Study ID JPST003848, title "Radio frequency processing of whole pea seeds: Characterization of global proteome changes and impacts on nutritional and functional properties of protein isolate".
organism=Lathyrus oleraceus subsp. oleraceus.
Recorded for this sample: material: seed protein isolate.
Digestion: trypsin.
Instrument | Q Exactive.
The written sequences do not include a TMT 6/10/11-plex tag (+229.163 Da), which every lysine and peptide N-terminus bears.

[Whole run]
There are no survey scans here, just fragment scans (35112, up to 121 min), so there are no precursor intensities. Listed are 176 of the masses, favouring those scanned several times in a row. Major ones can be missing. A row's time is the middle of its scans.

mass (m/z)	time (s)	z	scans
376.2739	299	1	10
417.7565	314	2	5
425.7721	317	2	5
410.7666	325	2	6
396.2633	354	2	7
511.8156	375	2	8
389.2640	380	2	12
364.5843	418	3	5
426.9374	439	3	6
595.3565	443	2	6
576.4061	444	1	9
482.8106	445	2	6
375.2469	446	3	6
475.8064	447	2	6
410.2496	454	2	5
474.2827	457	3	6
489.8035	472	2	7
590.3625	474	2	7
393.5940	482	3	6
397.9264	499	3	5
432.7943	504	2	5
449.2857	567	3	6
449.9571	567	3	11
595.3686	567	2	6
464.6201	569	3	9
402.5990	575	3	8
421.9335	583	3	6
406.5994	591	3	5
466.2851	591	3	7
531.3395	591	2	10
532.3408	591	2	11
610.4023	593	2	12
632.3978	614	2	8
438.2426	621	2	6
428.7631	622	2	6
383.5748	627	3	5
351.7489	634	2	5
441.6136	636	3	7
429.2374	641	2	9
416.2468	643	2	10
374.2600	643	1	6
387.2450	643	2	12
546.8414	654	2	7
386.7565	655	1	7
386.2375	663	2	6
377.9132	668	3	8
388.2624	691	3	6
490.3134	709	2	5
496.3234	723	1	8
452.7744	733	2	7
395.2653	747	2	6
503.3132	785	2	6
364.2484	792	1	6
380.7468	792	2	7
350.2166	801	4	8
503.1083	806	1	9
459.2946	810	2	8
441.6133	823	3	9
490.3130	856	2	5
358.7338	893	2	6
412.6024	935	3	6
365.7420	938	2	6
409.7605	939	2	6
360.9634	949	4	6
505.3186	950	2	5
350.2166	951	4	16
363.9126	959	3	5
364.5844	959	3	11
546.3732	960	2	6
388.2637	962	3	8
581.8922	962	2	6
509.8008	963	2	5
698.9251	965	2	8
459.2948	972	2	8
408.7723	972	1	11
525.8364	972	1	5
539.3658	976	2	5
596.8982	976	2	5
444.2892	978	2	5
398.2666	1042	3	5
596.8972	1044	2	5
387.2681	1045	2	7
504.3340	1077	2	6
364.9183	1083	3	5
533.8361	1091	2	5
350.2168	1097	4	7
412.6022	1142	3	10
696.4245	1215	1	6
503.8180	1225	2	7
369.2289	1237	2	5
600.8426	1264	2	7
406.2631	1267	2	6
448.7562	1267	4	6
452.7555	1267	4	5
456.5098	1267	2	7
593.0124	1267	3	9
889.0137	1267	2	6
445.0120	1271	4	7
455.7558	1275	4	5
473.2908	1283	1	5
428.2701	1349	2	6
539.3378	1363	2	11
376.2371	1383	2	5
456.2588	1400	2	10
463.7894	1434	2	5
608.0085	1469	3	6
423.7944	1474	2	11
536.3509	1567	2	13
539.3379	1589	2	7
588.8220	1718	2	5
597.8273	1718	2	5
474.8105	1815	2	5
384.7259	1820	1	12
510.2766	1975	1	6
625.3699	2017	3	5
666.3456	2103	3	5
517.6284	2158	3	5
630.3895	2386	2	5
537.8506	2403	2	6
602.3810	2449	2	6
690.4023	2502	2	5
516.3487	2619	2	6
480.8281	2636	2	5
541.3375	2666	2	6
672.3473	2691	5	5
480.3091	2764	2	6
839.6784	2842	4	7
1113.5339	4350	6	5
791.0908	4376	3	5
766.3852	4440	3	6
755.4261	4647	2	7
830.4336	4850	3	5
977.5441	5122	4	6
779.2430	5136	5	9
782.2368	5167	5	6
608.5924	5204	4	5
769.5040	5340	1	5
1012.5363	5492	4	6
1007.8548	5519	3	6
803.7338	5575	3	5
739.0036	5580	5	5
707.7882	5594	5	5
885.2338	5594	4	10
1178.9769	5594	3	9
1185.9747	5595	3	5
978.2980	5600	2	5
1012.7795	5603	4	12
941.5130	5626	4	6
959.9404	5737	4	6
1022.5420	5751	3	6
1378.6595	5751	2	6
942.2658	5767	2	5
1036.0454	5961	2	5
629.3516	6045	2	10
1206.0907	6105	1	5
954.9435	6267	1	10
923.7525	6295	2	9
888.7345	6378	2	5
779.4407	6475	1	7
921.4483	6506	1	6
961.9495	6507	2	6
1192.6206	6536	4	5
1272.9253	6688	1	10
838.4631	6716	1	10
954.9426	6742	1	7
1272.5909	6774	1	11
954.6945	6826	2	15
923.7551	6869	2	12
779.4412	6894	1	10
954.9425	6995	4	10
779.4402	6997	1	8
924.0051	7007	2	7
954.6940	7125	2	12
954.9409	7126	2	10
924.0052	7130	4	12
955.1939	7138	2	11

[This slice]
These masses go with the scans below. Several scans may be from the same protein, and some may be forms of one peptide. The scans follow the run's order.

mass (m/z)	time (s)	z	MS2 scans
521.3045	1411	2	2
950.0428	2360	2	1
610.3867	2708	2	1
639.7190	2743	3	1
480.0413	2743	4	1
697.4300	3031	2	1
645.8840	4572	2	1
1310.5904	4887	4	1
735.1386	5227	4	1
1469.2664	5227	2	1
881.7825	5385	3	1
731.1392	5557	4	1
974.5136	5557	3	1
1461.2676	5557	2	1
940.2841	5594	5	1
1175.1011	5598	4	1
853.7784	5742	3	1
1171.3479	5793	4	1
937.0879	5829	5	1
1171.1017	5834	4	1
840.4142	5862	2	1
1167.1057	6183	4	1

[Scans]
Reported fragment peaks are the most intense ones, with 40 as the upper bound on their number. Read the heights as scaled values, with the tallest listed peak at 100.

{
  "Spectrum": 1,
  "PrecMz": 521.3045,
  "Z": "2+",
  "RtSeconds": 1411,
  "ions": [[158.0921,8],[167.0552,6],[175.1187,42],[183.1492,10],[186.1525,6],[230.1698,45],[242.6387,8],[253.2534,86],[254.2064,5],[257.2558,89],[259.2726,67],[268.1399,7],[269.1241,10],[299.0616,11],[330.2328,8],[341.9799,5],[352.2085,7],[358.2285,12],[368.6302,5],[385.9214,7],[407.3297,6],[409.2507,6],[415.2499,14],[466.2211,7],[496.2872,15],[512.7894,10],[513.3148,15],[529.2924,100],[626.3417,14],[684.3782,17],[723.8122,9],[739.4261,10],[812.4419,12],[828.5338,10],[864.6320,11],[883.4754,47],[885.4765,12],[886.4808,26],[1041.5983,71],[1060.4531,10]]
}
Proposed peptide: QGNPLQR (almost certain, 99%)
Source protein: Uncharacterized protein (KIW84_051073, A0A9D5ADD6)
Peaks accounted for: 175.1187 -> y1+ | 513.3148 -> y4+ | 684.3782 -> y6+ | 358.2285 -> b1+ | 415.2499 -> b2+ | 529.2924 -> b3+ | 626.3417 -> b4+ | 739.4261 -> b5+ | 158.0921 -> y1-NH3+ | 496.2872 -> y4-NH3+ | 330.2328 -> a1+ | 512.7894 -> precursor-NH3++ | 1041.5983 -> precursor+ | 269.1241 -> internal GNP | 230.1698 -> intact tag

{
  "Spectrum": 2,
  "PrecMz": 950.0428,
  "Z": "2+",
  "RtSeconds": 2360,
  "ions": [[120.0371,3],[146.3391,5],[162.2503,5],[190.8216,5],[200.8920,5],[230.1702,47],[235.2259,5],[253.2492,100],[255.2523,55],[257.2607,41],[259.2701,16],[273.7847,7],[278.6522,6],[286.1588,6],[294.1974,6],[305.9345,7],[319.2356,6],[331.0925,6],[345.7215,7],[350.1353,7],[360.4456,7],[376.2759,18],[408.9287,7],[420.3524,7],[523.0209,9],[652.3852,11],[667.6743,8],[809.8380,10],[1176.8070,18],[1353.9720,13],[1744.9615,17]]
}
Proposed peptide: no confident match

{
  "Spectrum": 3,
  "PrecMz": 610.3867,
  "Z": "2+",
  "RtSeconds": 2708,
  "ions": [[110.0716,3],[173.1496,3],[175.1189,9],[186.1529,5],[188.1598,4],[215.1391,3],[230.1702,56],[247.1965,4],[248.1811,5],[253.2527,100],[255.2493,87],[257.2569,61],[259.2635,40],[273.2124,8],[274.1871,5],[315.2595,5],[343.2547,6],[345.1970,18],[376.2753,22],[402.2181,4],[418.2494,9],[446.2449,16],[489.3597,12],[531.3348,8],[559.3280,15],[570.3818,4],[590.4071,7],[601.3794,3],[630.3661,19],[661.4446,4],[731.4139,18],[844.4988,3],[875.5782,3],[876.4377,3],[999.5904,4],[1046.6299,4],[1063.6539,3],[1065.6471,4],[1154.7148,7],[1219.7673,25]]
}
Proposed peptide: DITATLK (highly likely, 95%)
Source protein: AAA+ ATPase domain-containing protein (KIW84_042906, A0A9D5AR38)
Peaks accounted for: 376.2753 -> y1+ | 489.3597 -> y2+ | 590.4071 -> y3+ | 661.4446 -> y4+ | 875.5782 -> y6+ | 345.1970 -> b1+ | 559.3280 -> b3+ | 630.3661 -> b4+ | 731.4139 -> b5+ | 844.4988 -> b6+ | 531.3348 -> a3+ | 601.3794 -> precursor-H2O++ | 1219.7673 -> precursor+ | 230.1702 -> intact tag

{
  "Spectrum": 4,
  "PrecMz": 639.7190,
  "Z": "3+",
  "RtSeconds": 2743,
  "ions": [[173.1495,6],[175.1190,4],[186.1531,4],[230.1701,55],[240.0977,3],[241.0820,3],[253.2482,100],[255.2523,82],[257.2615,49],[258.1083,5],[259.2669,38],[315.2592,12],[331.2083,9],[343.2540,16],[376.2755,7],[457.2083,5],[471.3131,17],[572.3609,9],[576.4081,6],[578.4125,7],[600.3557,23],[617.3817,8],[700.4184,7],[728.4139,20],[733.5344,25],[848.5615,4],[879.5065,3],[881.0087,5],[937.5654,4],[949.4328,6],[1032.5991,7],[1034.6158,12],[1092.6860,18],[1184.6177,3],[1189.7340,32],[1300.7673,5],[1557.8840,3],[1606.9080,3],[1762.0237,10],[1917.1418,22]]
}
Proposed peptide: LQEQPPFDKK (almost certain, 99%)
Source protein: Translationally-controlled tumor protein homolog (TCTP, P50906)
Peaks accounted for: 376.2755 -> y1+ | 733.5344 -> y2+ | 848.5615 -> y3+ | 1092.6860 -> y5+ | 1189.7340 -> y6+ | 343.2540 -> b1+ | 471.3131 -> b2+ | 600.3557 -> b3+ | 728.4139 -> b4+ | 1184.6177 -> b8+ | 1300.7673 -> y7-NH3+ | 315.2592 -> a1+ | 572.3609 -> a3+ | 700.4184 -> a4+ | 1917.1418 -> precursor+ | 457.2083 -> internal PPFD | 230.1701 -> intact tag

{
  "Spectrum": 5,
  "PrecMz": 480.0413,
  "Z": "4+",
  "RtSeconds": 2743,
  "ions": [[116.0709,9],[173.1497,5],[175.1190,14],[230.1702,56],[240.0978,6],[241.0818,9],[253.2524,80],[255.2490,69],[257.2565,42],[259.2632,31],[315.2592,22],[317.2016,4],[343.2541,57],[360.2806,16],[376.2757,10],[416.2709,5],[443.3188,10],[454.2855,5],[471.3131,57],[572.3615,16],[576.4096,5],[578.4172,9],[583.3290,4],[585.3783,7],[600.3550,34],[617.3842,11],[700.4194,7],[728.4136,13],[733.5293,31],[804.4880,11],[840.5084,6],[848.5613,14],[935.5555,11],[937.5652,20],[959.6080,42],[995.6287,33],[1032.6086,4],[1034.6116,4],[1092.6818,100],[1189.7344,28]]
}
The same neutral mass as scan 4, in a different charge state and at about the same time. Recurring here: that scan's b2+, b3+, b4+, y1+, y2+, y3+, y5+ and y6+.
Proposed peptide: LQEQPPFDKK (almost certain, 99%)
Source protein: Translationally-controlled tumor protein homolog (TCTP, P50906)
Peaks accounted for: 376.2757 -> y1+ | 733.5293 -> y2+ | 848.5613 -> y3+ | 995.6287 -> y4+ | 1092.6818 -> y5+ | 1189.7344 -> y6+ | 343.2541 -> b1+ | 471.3131 -> b2+ | 600.3550 -> b3+ | 728.4136 -> b4+ | 416.2709 -> y3-NH3++ | 454.2855 -> b2-NH3+ | 583.3290 -> b3-NH3+ | 315.2592 -> a1+ | 443.3188 -> a2+ | 572.3615 -> a3+ | 700.4194 -> a4+ | 230.1702 -> intact tag

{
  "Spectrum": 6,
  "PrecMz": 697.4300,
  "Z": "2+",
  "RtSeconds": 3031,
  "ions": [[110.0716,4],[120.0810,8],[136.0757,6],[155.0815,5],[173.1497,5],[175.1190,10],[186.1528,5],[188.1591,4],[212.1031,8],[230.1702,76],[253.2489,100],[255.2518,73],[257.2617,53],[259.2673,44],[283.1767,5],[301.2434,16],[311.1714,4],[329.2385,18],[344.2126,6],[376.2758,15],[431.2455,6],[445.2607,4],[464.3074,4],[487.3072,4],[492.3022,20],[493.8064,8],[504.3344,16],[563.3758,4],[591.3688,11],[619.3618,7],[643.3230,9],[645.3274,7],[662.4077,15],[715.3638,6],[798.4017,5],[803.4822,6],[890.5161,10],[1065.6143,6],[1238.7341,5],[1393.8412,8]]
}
Proposed peptide: VYVAIDQK (almost certain, 99%)
Source protein: Eukaryotic translation initiation factor 3 subunit G (KIW84_070070, A0A9D4VF16)
Peaks accounted for: 376.2758 -> y1+ | 504.3344 -> y2+ | 619.3618 -> y3+ | 803.4822 -> y5+ | 1065.6143 -> y7+ | 329.2385 -> b1+ | 492.3022 -> b2+ | 591.3688 -> b3+ | 662.4077 -> b4+ | 890.5161 -> b6+ | 487.3072 -> y2-NH3+ | 301.2434 -> a1+ | 464.3074 -> a2+ | 563.3758 -> a3+ | 1393.8412 -> precursor+ | 136.0757 -> immonium Y | 230.1702 -> intact tag

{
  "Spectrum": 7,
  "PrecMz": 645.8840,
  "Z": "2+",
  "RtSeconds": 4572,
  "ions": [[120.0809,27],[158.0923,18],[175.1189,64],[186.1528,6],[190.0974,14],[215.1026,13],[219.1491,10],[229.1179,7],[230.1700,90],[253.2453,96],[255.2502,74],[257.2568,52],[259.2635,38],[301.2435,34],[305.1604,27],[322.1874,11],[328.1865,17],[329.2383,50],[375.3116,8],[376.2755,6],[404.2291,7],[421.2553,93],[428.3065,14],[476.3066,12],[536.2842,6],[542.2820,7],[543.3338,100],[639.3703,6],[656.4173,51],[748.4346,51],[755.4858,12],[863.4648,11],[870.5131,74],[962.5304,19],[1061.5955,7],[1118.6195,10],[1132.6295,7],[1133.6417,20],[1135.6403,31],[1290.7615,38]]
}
Proposed peptide: VVDIVDVFR (almost certain, 99%)
Source protein: Translationally-controlled tumor protein homolog (TCTP, P50906)
Peaks accounted for: 175.1189 -> y1+ | 322.1874 -> y2+ | 421.2553 -> y3+ | 536.2842 -> y4+ | 748.4346 -> y6+ | 863.4648 -> y7+ | 962.5304 -> y8+ | 329.2383 -> b1+ | 428.3065 -> b2+ | 543.3338 -> b3+ | 656.4173 -> b4+ | 755.4858 -> b5+ | 870.5131 -> b6+ | 158.0923 -> y1-NH3+ | 305.1604 -> y2-NH3+ | 404.2291 -> y3-NH3+ | 301.2435 -> a1+ | 1290.7615 -> precursor+ | 215.1026 -> internal VD | 229.1179 -> internal DI | 328.1865 -> internal VDI | 120.0809 -> immonium F | 230.1700 -> intact tag

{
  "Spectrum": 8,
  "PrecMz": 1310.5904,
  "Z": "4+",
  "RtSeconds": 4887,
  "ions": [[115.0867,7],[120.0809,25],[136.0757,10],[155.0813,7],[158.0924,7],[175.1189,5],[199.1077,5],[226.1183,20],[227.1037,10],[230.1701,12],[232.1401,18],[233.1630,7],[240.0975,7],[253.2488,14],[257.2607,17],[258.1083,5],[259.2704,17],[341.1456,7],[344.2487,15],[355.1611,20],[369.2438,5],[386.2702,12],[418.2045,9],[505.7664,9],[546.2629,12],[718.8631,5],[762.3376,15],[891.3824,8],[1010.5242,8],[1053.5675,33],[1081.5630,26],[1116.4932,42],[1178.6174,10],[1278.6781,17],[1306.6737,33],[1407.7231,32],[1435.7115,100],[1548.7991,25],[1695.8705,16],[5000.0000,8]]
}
Proposed peptide: unassigned

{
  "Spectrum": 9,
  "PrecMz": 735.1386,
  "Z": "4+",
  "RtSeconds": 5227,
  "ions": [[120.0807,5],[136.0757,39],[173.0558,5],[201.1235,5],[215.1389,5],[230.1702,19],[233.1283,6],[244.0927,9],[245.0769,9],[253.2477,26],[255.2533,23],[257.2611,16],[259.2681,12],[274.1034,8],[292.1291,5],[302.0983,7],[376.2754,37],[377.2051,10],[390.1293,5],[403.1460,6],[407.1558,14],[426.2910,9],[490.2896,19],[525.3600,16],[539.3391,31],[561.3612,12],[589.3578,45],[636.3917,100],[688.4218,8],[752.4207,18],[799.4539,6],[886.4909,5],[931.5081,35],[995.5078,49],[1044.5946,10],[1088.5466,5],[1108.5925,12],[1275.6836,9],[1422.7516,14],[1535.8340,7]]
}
Proposed peptide: M(ox)LVYQDLLTGDELLSDSYPYK (almost certain, 99%)
Source protein: Translationally-controlled tumor protein homolog (TCTP, P50906)
Peaks accounted for: 376.2754 -> y1+ | 539.3391 -> y2+ | 636.3917 -> y3+ | 799.4539 -> y4+ | 886.4909 -> y5+ | 1088.5466 -> y7+ | 377.2051 -> b1+ | 490.2896 -> b2+ | 589.3578 -> b3+ | 752.4207 -> b4+ | 995.5078 -> b6+ | 1108.5925 -> b7+ | 426.2910 -> b2-CH4SO+ | 525.3600 -> b3-CH4SO+ | 688.4218 -> b4-CH4SO+ | 931.5081 -> b6-CH4SO+ | 1044.5946 -> b7-CH4SO+ | 561.3612 -> a3+ | 173.0558 -> internal GD | 201.1235 -> internal LS | 215.1389 -> internal LT | 244.0927 -> internal QD | 245.0769 -> internal DE | 274.1034 -> internal TGD | 292.1291 -> internal YQ | 302.0983 -> internal GDE | 403.1460 -> internal TGDE | 407.1558 -> internal YQD | 136.0757 -> immonium Y | 230.1702 -> intact tag

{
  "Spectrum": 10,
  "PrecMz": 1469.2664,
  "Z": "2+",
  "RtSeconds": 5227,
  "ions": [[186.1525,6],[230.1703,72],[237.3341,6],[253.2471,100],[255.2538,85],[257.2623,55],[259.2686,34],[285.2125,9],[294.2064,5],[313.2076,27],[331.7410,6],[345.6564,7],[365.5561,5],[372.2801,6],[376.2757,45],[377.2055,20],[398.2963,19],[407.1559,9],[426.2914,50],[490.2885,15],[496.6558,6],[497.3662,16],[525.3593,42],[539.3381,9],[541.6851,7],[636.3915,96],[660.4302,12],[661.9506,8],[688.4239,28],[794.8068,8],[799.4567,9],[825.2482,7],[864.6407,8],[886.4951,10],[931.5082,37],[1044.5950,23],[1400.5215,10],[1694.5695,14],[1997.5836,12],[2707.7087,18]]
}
Same neutral mass as scan 9, at another charge and at about the same time. Shared peaks include scan 9's b1+, b2+, y1+, y2+, y3+, y4+ and y5+.
Proposed peptide: M(ox)LVYQDLLTGDELLSDSYPYK (highly likely, 90%)
Source protein: Translationally-controlled tumor protein homolog (TCTP, P50906)
Peaks accounted for: 376.2757 -> y1+ | 539.3381 -> y2+ | 636.3915 -> y3+ | 799.4567 -> y4+ | 886.4951 -> y5+ | 377.2055 -> b1+ | 490.2885 -> b2+ | 426.2914 -> b2-CH4SO+ | 525.3593 -> b3-CH4SO+ | 688.4239 -> b4-CH4SO+ | 931.5082 -> b6-CH4SO+ | 1044.5950 -> b7-CH4SO+ | 407.1559 -> internal YQD | 230.1703 -> intact tag

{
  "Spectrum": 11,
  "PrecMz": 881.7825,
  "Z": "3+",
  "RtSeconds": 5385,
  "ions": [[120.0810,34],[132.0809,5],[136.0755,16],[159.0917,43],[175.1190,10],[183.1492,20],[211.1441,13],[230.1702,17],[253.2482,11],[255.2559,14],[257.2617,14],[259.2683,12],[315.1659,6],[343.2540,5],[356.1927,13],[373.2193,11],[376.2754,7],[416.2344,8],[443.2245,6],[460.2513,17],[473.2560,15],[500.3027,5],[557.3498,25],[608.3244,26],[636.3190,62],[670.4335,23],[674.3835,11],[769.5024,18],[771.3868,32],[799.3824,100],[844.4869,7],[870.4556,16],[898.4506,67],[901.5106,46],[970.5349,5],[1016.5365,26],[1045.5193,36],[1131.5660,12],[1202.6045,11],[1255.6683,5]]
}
Proposed peptide: GEGYYVFPLWADN(deam)GGITLSPTR (almost certain, 99%)
Source protein: Uncharacterized protein (KIW84_051073, A0A9D5ADD6)
Peaks accounted for: 175.1190 -> y1+ | 373.2193 -> y3+ | 460.2513 -> y4+ | 674.3835 -> y6+ | 844.4869 -> y8+ | 901.5106 -> y9+ | 1016.5365 -> y10+ | 1131.5660 -> y11+ | 1202.6045 -> y12+ | 416.2344 -> b2+ | 473.2560 -> b3+ | 636.3190 -> b4+ | 799.3824 -> b5+ | 898.4506 -> b6+ | 1045.5193 -> b7+ | 356.1927 -> y3-NH3+ | 443.2245 -> y4-NH3+ | 608.3244 -> a4+ | 771.3868 -> a5+ | 870.4556 -> a6+ | 183.1492 -> internal PL-CO | 211.1441 -> internal PL | 120.0810 -> immonium F | 136.0755 -> immonium Y | 159.0917 -> immonium W | 230.1702 -> intact tag

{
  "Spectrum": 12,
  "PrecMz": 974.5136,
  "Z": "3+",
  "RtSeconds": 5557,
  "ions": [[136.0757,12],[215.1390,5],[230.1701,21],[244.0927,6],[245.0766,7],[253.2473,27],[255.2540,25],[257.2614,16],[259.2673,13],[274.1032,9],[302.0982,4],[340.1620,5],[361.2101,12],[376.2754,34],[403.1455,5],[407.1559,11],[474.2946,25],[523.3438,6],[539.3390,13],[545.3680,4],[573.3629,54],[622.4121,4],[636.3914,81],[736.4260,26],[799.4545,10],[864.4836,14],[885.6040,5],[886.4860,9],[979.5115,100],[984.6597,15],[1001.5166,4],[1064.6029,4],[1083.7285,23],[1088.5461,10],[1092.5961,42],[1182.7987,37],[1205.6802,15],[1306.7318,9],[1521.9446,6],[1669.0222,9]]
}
Compared with scan 10, this peptide measures about 16.00 Da lighter. Recurring here: scan 10's y1+, y2+, y3+, y4+ and y5+. Shifted by that mass: that scan's b1+ to 361.2101, b2+ to 474.2946.
Proposed peptide: MLVYQDLLTGDELLSDSYPYK (almost certain, 99%)
Source protein: Translationally-controlled tumor protein homolog (TCTP, P50906)
Peaks accounted for: 376.2754 -> y1+ | 539.3390 -> y2+ | 636.3914 -> y3+ | 799.4545 -> y4+ | 886.4860 -> y5+ | 1001.5166 -> y6+ | 1088.5461 -> y7+ | 361.2101 -> b1+ | 474.2946 -> b2+ | 573.3629 -> b3+ | 736.4260 -> b4+ | 864.4836 -> b5+ | 979.5115 -> b6+ | 1092.5961 -> b7+ | 1205.6802 -> b8+ | 1306.7318 -> b9+ | 545.3680 -> a3+ | 1064.6029 -> a7+ | 215.1390 -> internal LT | 244.0927 -> internal QD | 245.0766 -> internal DE | 274.1032 -> internal TGD | 302.0982 -> internal GDE | 403.1455 -> internal TGDE | 407.1559 -> internal YQD | 136.0757 -> immonium Y | 230.1701 -> intact tag

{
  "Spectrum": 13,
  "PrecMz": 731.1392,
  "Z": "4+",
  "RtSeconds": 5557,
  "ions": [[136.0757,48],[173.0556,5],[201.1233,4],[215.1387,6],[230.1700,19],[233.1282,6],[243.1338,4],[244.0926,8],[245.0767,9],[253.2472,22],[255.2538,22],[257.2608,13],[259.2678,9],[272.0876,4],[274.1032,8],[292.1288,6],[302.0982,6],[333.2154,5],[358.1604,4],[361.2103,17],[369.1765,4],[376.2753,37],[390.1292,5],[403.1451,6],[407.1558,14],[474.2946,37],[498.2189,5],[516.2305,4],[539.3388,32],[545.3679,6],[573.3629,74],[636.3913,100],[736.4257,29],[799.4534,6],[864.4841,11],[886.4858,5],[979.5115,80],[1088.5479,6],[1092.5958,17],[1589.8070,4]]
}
The same neutral mass as scan 12, in a different charge state and at about the same time. Recurring here: that scan's b6+, b7+, y1+, y2+, y3+, y4+, y5+ and y7+.
Proposed peptide: MLVYQDLLTGDELLSDSYPYK (almost certain, 99%)
Source protein: Translationally-controlled tumor protein homolog (TCTP, P50906)
Peaks accounted for: 376.2753 -> y1+ | 539.3388 -> y2+ | 636.3913 -> y3+ | 799.4534 -> y4+ | 886.4858 -> y5+ | 1088.5479 -> y7+ | 361.2103 -> b1+ | 474.2946 -> b2+ | 573.3629 -> b3+ | 736.4257 -> b4+ | 864.4841 -> b5+ | 979.5115 -> b6+ | 1092.5958 -> b7+ | 1589.8070 -> b12-H2O+ | 333.2154 -> a1+ | 545.3679 -> a3+ | 173.0556 -> internal GD | 201.1233 -> internal LS | 215.1387 -> internal LT | 243.1338 -> internal EL | 244.0926 -> internal QD | 245.0767 -> internal DE | 274.1032 -> internal TGD | 292.1288 -> internal YQ | 302.0982 -> internal GDE | 358.1604 -> internal DEL | 403.1451 -> internal TGDE | 407.1558 -> internal YQD | 136.0757 -> immonium Y | 230.1700 -> intact tag

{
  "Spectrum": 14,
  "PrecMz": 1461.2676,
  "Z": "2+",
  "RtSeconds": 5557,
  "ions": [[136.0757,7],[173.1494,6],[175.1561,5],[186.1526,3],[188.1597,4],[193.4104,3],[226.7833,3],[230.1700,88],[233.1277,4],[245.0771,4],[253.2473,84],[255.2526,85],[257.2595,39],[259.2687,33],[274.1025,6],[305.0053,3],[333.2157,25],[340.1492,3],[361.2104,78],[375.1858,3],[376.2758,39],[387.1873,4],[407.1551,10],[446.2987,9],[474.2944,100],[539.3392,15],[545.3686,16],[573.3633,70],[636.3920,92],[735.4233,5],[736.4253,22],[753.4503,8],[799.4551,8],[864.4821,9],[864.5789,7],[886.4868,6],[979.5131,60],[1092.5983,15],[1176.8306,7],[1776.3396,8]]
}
Same neutral mass as scan 12, in a different charge state and at about the same time. The peaks in common include scan 12's b5+, b6+, b7+, y1+, y2+, y3+, y4+ and y5+.
Proposed peptide: MLVYQDLLTGDELLSDSYPYK (almost certain, 99%)
Source protein: Translationally-controlled tumor protein homolog (TCTP, P50906)
Peaks accounted for: 376.2758 -> y1+ | 539.3392 -> y2+ | 636.3920 -> y3+ | 799.4551 -> y4+ | 886.4868 -> y5+ | 361.2104 -> b1+ | 474.2944 -> b2+ | 573.3633 -> b3+ | 736.4253 -> b4+ | 864.4821 -> b5+ | 979.5131 -> b6+ | 1092.5983 -> b7+ | 333.2157 -> a1+ | 446.2987 -> a2+ | 545.3686 -> a3+ | 245.0771 -> internal DE | 274.1025 -> internal TGD | 387.1873 -> internal LTGD | 407.1551 -> internal YQD | 136.0757 -> immonium Y | 230.1700 -> intact tag

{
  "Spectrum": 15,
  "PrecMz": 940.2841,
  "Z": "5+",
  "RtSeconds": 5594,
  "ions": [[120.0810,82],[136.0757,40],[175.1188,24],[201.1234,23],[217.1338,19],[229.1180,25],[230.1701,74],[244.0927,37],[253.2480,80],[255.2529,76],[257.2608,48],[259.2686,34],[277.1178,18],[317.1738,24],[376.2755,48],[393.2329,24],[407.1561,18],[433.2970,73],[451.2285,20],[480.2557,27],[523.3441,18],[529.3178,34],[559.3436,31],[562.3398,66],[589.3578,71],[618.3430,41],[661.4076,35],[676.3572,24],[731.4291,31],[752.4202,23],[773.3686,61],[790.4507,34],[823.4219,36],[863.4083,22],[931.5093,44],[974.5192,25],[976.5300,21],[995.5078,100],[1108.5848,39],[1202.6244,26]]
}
Compared with scan 9, the neutral mass is about 1759.86 Da heavier. Recurring here: scan 9's b3+, b4+, b6+, b7+ and y1+.
Proposed peptide: M(ox)LVYQDLLTGDELLSDSYPYKEIENGM(ox)LWEVEGK (highly likely, 90%)
Source protein: Translationally-controlled tumor protein homolog (TCTP, P50906)
Peaks accounted for: 376.2755 -> y1+ | 433.2970 -> y2+ | 562.3398 -> y3+ | 661.4076 -> y4+ | 790.4507 -> y5+ | 976.5300 -> y6+ | 589.3578 -> b3+ | 752.4202 -> b4+ | 995.5078 -> b6+ | 1108.5848 -> b7+ | 480.2557 -> y6-NH3++ | 931.5093 -> b6-CH4SO+ | 407.1561 -> internal YQD | 136.0757 -> immonium Y | 230.1701 -> intact tag

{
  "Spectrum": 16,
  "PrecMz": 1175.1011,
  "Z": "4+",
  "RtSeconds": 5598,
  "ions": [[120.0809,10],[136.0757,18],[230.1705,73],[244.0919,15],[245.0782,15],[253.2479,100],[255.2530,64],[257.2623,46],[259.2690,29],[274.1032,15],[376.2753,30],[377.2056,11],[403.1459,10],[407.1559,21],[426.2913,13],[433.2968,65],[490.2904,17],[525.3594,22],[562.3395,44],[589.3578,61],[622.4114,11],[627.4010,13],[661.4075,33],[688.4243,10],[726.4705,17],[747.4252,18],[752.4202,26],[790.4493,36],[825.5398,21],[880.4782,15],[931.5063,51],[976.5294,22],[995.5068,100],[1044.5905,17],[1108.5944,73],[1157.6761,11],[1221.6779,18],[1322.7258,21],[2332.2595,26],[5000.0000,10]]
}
The same neutral mass as scan 15, at another charge and at about the same time. Shared peaks include scan 15's b6+, b7+, y1+, y2+, y3+, y4+, y5+ and y6+.
Proposed peptide: M(ox)LVYQDLLTGDELLSDSYPYKEIENGM(ox)LWEVEGK (highly likely, 90%)
Source protein: Translationally-controlled tumor protein homolog (TCTP, P50906)
Peaks accounted for: 376.2753 -> y1+ | 433.2968 -> y2+ | 562.3395 -> y3+ | 661.4075 -> y4+ | 790.4493 -> y5+ | 976.5294 -> y6+ | 377.2056 -> b1+ | 490.2904 -> b2+ | 589.3578 -> b3+ | 752.4202 -> b4+ | 880.4782 -> b5+ | 995.5068 -> b6+ | 1108.5944 -> b7+ | 1221.6779 -> b8+ | 1322.7258 -> b9+ | 2332.2595 -> y16-CH4SO+ | 426.2913 -> b2-CH4SO+ | 525.3594 -> b3-CH4SO+ | 688.4243 -> b4-CH4SO+ | 931.5063 -> b6-CH4SO+ | 1044.5905 -> b7-CH4SO+ | 1157.6761 -> b8-CH4SO+ | 244.0919 -> internal QD | 245.0782 -> internal DE | 274.1032 -> internal TGD | 403.1459 -> internal TGDE | 407.1559 -> internal YQD | 747.4252 -> internal PYKE | 136.0757 -> immonium Y | 230.1705 -> intact tag

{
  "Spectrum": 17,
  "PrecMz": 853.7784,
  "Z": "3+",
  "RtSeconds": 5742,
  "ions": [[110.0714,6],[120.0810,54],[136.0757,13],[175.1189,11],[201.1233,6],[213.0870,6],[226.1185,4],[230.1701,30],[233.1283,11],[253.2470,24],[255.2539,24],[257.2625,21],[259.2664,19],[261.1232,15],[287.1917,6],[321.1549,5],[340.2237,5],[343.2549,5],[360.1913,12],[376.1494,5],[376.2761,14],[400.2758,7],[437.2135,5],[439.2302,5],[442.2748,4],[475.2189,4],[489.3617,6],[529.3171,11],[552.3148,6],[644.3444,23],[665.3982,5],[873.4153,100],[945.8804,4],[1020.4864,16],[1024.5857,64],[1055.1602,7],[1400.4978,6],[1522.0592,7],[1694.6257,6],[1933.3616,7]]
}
Proposed peptide: GLEDNDFLSSIDPYVILTYR (almost certain, 99%)
Source protein: C2 domain-containing protein (KIW84_045161, A0A9D4XKF0)
Peaks accounted for: 175.1189 -> y1+ | 439.2302 -> y3+ | 552.3148 -> y4+ | 665.3982 -> y5+ | 1024.5857 -> y8+ | 287.1917 -> b1+ | 400.2758 -> b2+ | 529.3171 -> b3+ | 644.3444 -> b4+ | 873.4153 -> b6+ | 1020.4864 -> b7+ | 321.1549 -> y2-NH3+ | 201.1233 -> internal LS | 213.0870 -> internal DP | 233.1283 -> internal PY-CO | 261.1232 -> internal PY | 360.1913 -> internal PYV | 376.1494 -> internal DPY | 475.2189 -> internal DPYV | 120.0810 -> immonium F | 136.0757 -> immonium Y | 230.1701 -> intact tag

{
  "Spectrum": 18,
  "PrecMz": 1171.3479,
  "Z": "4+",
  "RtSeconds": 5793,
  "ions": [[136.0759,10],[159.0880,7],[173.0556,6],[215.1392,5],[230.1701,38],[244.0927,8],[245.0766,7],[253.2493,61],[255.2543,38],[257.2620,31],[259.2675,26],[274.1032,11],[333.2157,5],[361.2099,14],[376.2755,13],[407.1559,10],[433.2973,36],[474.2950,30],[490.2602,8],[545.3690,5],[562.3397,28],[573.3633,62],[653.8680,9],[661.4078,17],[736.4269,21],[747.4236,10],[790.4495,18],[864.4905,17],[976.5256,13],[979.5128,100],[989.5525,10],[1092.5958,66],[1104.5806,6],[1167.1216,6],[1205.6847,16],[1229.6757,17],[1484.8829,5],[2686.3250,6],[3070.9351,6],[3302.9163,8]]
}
Against scan 16, this peptide measures about 15.01 Da lighter. Shared peaks include scan 16's y1+, y2+, y3+, y4+, y5+ and y6+.
Proposed peptide: MLVYQDLLTGDELLSDSYPYKEIEN(deam)GM(ox)LWEVEGK (more likely than not, 80%) or MLVYQDLLTGDELLSDSYPYKEIENGM(ox)LWEVEGK picked at isotope +1 (less likely, 5%)
Either deamidation, or the instrument picked a heavier isotope.
Source protein: Translationally-controlled tumor protein homolog (TCTP, P50906)
Peaks accounted for (first sequence): 376.2755 -> y1+ | 433.2973 -> y2+ | 562.3397 -> y3+ | 661.4078 -> y4+ | 790.4495 -> y5+ | 976.5256 -> y6+ | 361.2099 -> b1+ | 474.2950 -> b2+ | 573.3633 -> b3+ | 736.4269 -> b4+ | 864.4905 -> b5+ | 979.5128 -> b6+ | 1092.5958 -> b7+ | 1205.6847 -> b8+ | 1229.6757 -> y9-CH4SO+ | 333.2157 -> a1+ | 545.3690 -> a3+ | 173.0556 -> internal GD | 215.1392 -> internal LT | 244.0927 -> internal QD | 245.0766 -> internal DE | 274.1032 -> internal TGD | 407.1559 -> internal YQD | 747.4236 -> internal PYKE | 989.5525 -> internal PYKEIE | 136.0759 -> immonium Y | 230.1701 -> intact tag

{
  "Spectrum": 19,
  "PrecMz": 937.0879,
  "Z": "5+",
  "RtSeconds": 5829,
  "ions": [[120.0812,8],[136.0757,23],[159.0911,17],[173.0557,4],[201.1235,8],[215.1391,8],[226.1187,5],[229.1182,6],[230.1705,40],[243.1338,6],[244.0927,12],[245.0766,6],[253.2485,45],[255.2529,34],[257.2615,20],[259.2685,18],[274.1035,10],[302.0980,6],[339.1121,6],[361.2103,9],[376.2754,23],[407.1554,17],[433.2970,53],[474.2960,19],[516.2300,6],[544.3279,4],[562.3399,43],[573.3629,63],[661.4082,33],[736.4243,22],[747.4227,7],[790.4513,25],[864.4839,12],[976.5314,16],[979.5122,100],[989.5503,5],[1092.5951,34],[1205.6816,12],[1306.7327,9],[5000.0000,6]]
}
Against scan 16, this peptide measures about 15.97 Da lighter. Recurring here: scan 16's y1+, y2+, y3+, y4+, y5+ and y6+. Shifted by that mass: scan 16's b6+ to 979.5122, b8+ to 1205.6816, b9+ to 1306.7327.
Proposed peptide: MLVYQDLLTGDELLSDSYPYKEIENGM(ox)LWEVEGK (highly likely, 90%)
Source protein: Translationally-controlled tumor protein homolog (TCTP, P50906)
Peaks accounted for: 376.2754 -> y1+ | 433.2970 -> y2+ | 562.3399 -> y3+ | 661.4082 -> y4+ | 790.4513 -> y5+ | 976.5314 -> y6+ | 361.2103 -> b1+ | 474.2960 -> b2+ | 573.3629 -> b3+ | 736.4243 -> b4+ | 864.4839 -> b5+ | 979.5122 -> b6+ | 1092.5951 -> b7+ | 1205.6816 -> b8+ | 1306.7327 -> b9+ | 544.3279 -> y3-H2O+ | 173.0557 -> internal GD | 201.1235 -> internal LS | 215.1391 -> internal LT | 229.1182 -> internal DL | 243.1338 -> internal EL | 244.0927 -> internal QD | 245.0766 -> internal DE | 274.1035 -> internal TGD | 302.0980 -> internal GDE | 407.1554 -> internal YQD | 747.4227 -> internal PYKE | 989.5503 -> internal PYKEIE | 136.0757 -> immonium Y | 159.0911 -> immonium W | 230.1705 -> intact tag

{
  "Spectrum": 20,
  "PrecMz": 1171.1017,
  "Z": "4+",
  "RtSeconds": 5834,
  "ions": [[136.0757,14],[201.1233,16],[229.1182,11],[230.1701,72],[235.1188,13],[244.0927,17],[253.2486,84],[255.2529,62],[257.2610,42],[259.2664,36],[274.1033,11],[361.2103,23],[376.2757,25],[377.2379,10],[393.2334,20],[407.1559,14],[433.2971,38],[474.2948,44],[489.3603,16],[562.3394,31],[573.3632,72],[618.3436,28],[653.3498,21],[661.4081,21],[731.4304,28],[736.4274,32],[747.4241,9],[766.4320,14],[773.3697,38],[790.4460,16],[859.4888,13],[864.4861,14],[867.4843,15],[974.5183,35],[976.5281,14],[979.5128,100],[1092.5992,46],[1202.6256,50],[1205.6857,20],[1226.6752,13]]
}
The same neutral mass as scan 19, in a different charge state and at about the same time. Shared peaks include that scan's b7+, b8+, y1+, y2+, y3+, y4+, y5+ and y6+.
Proposed peptide: MLVYQDLLTGDELLSDSYPYKEIENGM(ox)LWEVEGK (highly likely, 90%)
Source protein: Translationally-controlled tumor protein homolog (TCTP, P50906)
Peaks accounted for: 376.2757 -> y1+ | 433.2971 -> y2+ | 562.3394 -> y3+ | 661.4081 -> y4+ | 790.4460 -> y5+ | 976.5281 -> y6+ | 361.2103 -> b1+ | 474.2948 -> b2+ | 573.3632 -> b3+ | 736.4274 -> b4+ | 864.4861 -> b5+ | 979.5128 -> b6+ | 1092.5992 -> b7+ | 1205.6857 -> b8+ | 201.1233 -> internal LS | 229.1182 -> internal DL | 244.0927 -> internal QD | 274.1033 -> internal TGD | 407.1559 -> internal YQD | 747.4241 -> internal PYKE | 136.0757 -> immonium Y | 230.1701 -> intact tag

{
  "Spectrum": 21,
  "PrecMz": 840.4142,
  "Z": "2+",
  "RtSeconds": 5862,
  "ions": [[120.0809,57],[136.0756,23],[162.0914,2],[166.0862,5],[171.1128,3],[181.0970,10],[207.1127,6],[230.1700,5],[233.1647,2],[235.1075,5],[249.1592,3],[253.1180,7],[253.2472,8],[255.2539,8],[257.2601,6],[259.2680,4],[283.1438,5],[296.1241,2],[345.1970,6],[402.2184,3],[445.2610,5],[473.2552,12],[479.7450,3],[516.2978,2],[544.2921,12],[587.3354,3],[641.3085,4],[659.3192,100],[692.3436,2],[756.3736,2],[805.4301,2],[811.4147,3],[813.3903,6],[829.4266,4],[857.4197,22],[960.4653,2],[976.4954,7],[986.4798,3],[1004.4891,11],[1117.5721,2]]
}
Proposed peptide: DGAADPTFLYFSF (almost certain, 99%)
Source protein: Translationally-controlled tumor protein homolog (TCTP, P50906)
Peaks accounted for: 166.0862 -> y1+ | 253.1180 -> y2+ | 345.1970 -> b1+ | 402.2184 -> b2+ | 473.2552 -> b3+ | 544.2921 -> b4+ | 659.3192 -> b5+ | 756.3736 -> b6+ | 857.4197 -> b7+ | 1004.4891 -> b8+ | 1117.5721 -> b9+ | 235.1075 -> y2-H2O+ | 641.3085 -> b5-H2O+ | 986.4798 -> b8-H2O+ | 445.2610 -> a3+ | 516.2978 -> a4+ | 829.4266 -> a7+ | 976.4954 -> a8+ | 120.0809 -> immonium F | 136.0756 -> immonium Y | 230.1700 -> intact tag

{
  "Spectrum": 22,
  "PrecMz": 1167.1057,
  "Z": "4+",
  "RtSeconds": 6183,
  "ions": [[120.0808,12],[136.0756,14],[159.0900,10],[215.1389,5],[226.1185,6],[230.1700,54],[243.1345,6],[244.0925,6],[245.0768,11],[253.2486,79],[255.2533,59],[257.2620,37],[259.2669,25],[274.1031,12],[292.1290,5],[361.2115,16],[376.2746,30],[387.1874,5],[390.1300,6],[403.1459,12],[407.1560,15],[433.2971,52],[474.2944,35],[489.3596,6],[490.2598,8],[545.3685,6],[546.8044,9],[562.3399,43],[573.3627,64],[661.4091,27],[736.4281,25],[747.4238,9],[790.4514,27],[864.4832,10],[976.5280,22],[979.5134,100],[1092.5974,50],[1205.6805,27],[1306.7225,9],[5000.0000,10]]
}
Compared with scan 20, this peptide measures about 15.98 Da lighter. Shared peaks include scan 20's b7+, b8+, y1+, y2+, y3+, y4+, y5+ and y6+.
Proposed peptide: MLVYQDLLTGDELLSDSYPYKEIENGMLWEVEGK (highly likely, 90%)
Source protein: Translationally-controlled tumor protein homolog (TCTP, P50906)
Peaks accounted for: 376.2746 -> y1+ | 433.2971 -> y2+ | 562.3399 -> y3+ | 661.4091 -> y4+ | 790.4514 -> y5+ | 976.5280 -> y6+ | 361.2115 -> b1+ | 474.2944 -> b2+ | 573.3627 -> b3+ | 736.4281 -> b4+ | 864.4832 -> b5+ | 979.5134 -> b6+ | 1092.5974 -> b7+ | 1205.6805 -> b8+ | 1306.7225 -> b9+ | 545.3685 -> a3+ | 215.1389 -> internal LT | 243.1345 -> internal EL | 244.0925 -> internal QD | 245.0768 -> internal DE | 274.1031 -> internal TGD | 292.1290 -> internal YQ | 387.1874 -> internal LTGD | 403.1459 -> internal TGDE | 407.1560 -> internal YQD | 747.4238 -> internal PYKE | 136.0756 -> immonium Y | 159.0900 -> immonium W | 230.1700 -> intact tag

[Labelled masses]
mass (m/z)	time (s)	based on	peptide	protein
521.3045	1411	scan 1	QGNPLQR	Uncharacterized protein (A0A9D5ADD6)
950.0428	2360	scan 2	unknown	-
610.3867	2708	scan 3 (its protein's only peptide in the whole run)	DITATLK	AAA+ ATPase domain-containing protein (A0A9D5AR38) (rests on one peptide)
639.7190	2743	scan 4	LQEQPPFDKK	TCTP
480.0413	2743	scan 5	LQEQPPFDKK	TCTP
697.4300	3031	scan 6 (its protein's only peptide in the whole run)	VYVAIDQK	Eukaryotic translation initiation factor 3 subunit G (A0A9D4VF16) (rests on one peptide)
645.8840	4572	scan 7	VVDIVDVFR	TCTP
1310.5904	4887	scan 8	unknown	-
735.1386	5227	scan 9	M(ox)LVYQDLLTGDELLSDSYPYK	TCTP
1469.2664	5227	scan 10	M(ox)LVYQDLLTGDELLSDSYPYK	TCTP
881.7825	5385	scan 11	GEGYYVFPLWADN(deam)GGITLSPTR	Uncharacterized protein (A0A9D5ADD6)
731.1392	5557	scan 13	MLVYQDLLTGDELLSDSYPYK	TCTP
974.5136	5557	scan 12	MLVYQDLLTGDELLSDSYPYK	TCTP
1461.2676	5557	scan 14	MLVYQDLLTGDELLSDSYPYK	TCTP
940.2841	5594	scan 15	M(ox)LVYQDLLTGDELLSDSYPYKEIENGM(ox)LWEVEGK	TCTP
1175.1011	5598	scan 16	M(ox)LVYQDLLTGDELLSDSYPYKEIENGM(ox)LWEVEGK	TCTP
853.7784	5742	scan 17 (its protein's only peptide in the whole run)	GLEDNDFLSSIDPYVILTYR	C2 domain-containing protein (A0A9D4XKF0) (rests on one peptide)
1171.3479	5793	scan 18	MLVYQDLLTGDELLSDSYPYKEIEN(deam)GM(ox)LWEVEGK (uncertain)	TCTP
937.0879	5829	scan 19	MLVYQDLLTGDELLSDSYPYKEIENGM(ox)LWEVEGK	TCTP
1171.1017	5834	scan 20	MLVYQDLLTGDELLSDSYPYKEIENGM(ox)LWEVEGK	TCTP
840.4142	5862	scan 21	DGAADPTFLYFSF	TCTP
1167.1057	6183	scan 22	MLVYQDLLTGDELLSDSYPYKEIENGMLWEVEGK	TCTP

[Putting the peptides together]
- Scans 1 and 11: 2 peptides of Uncharacterized protein (KIW84_051073, A0A9D5ADD6). These scans cover residues 34-62 of its 208 residues.
- Scans 4, 5, 7, 9, 10, 12, 13, 14, 15, 16, 18, 19, 20, 21 and 22: 5 peptides of Translationally-controlled tumor protein homolog (TCTP, P50906). These scans cover residues 1-34, 66-84 and 148-160 of its 167 residues.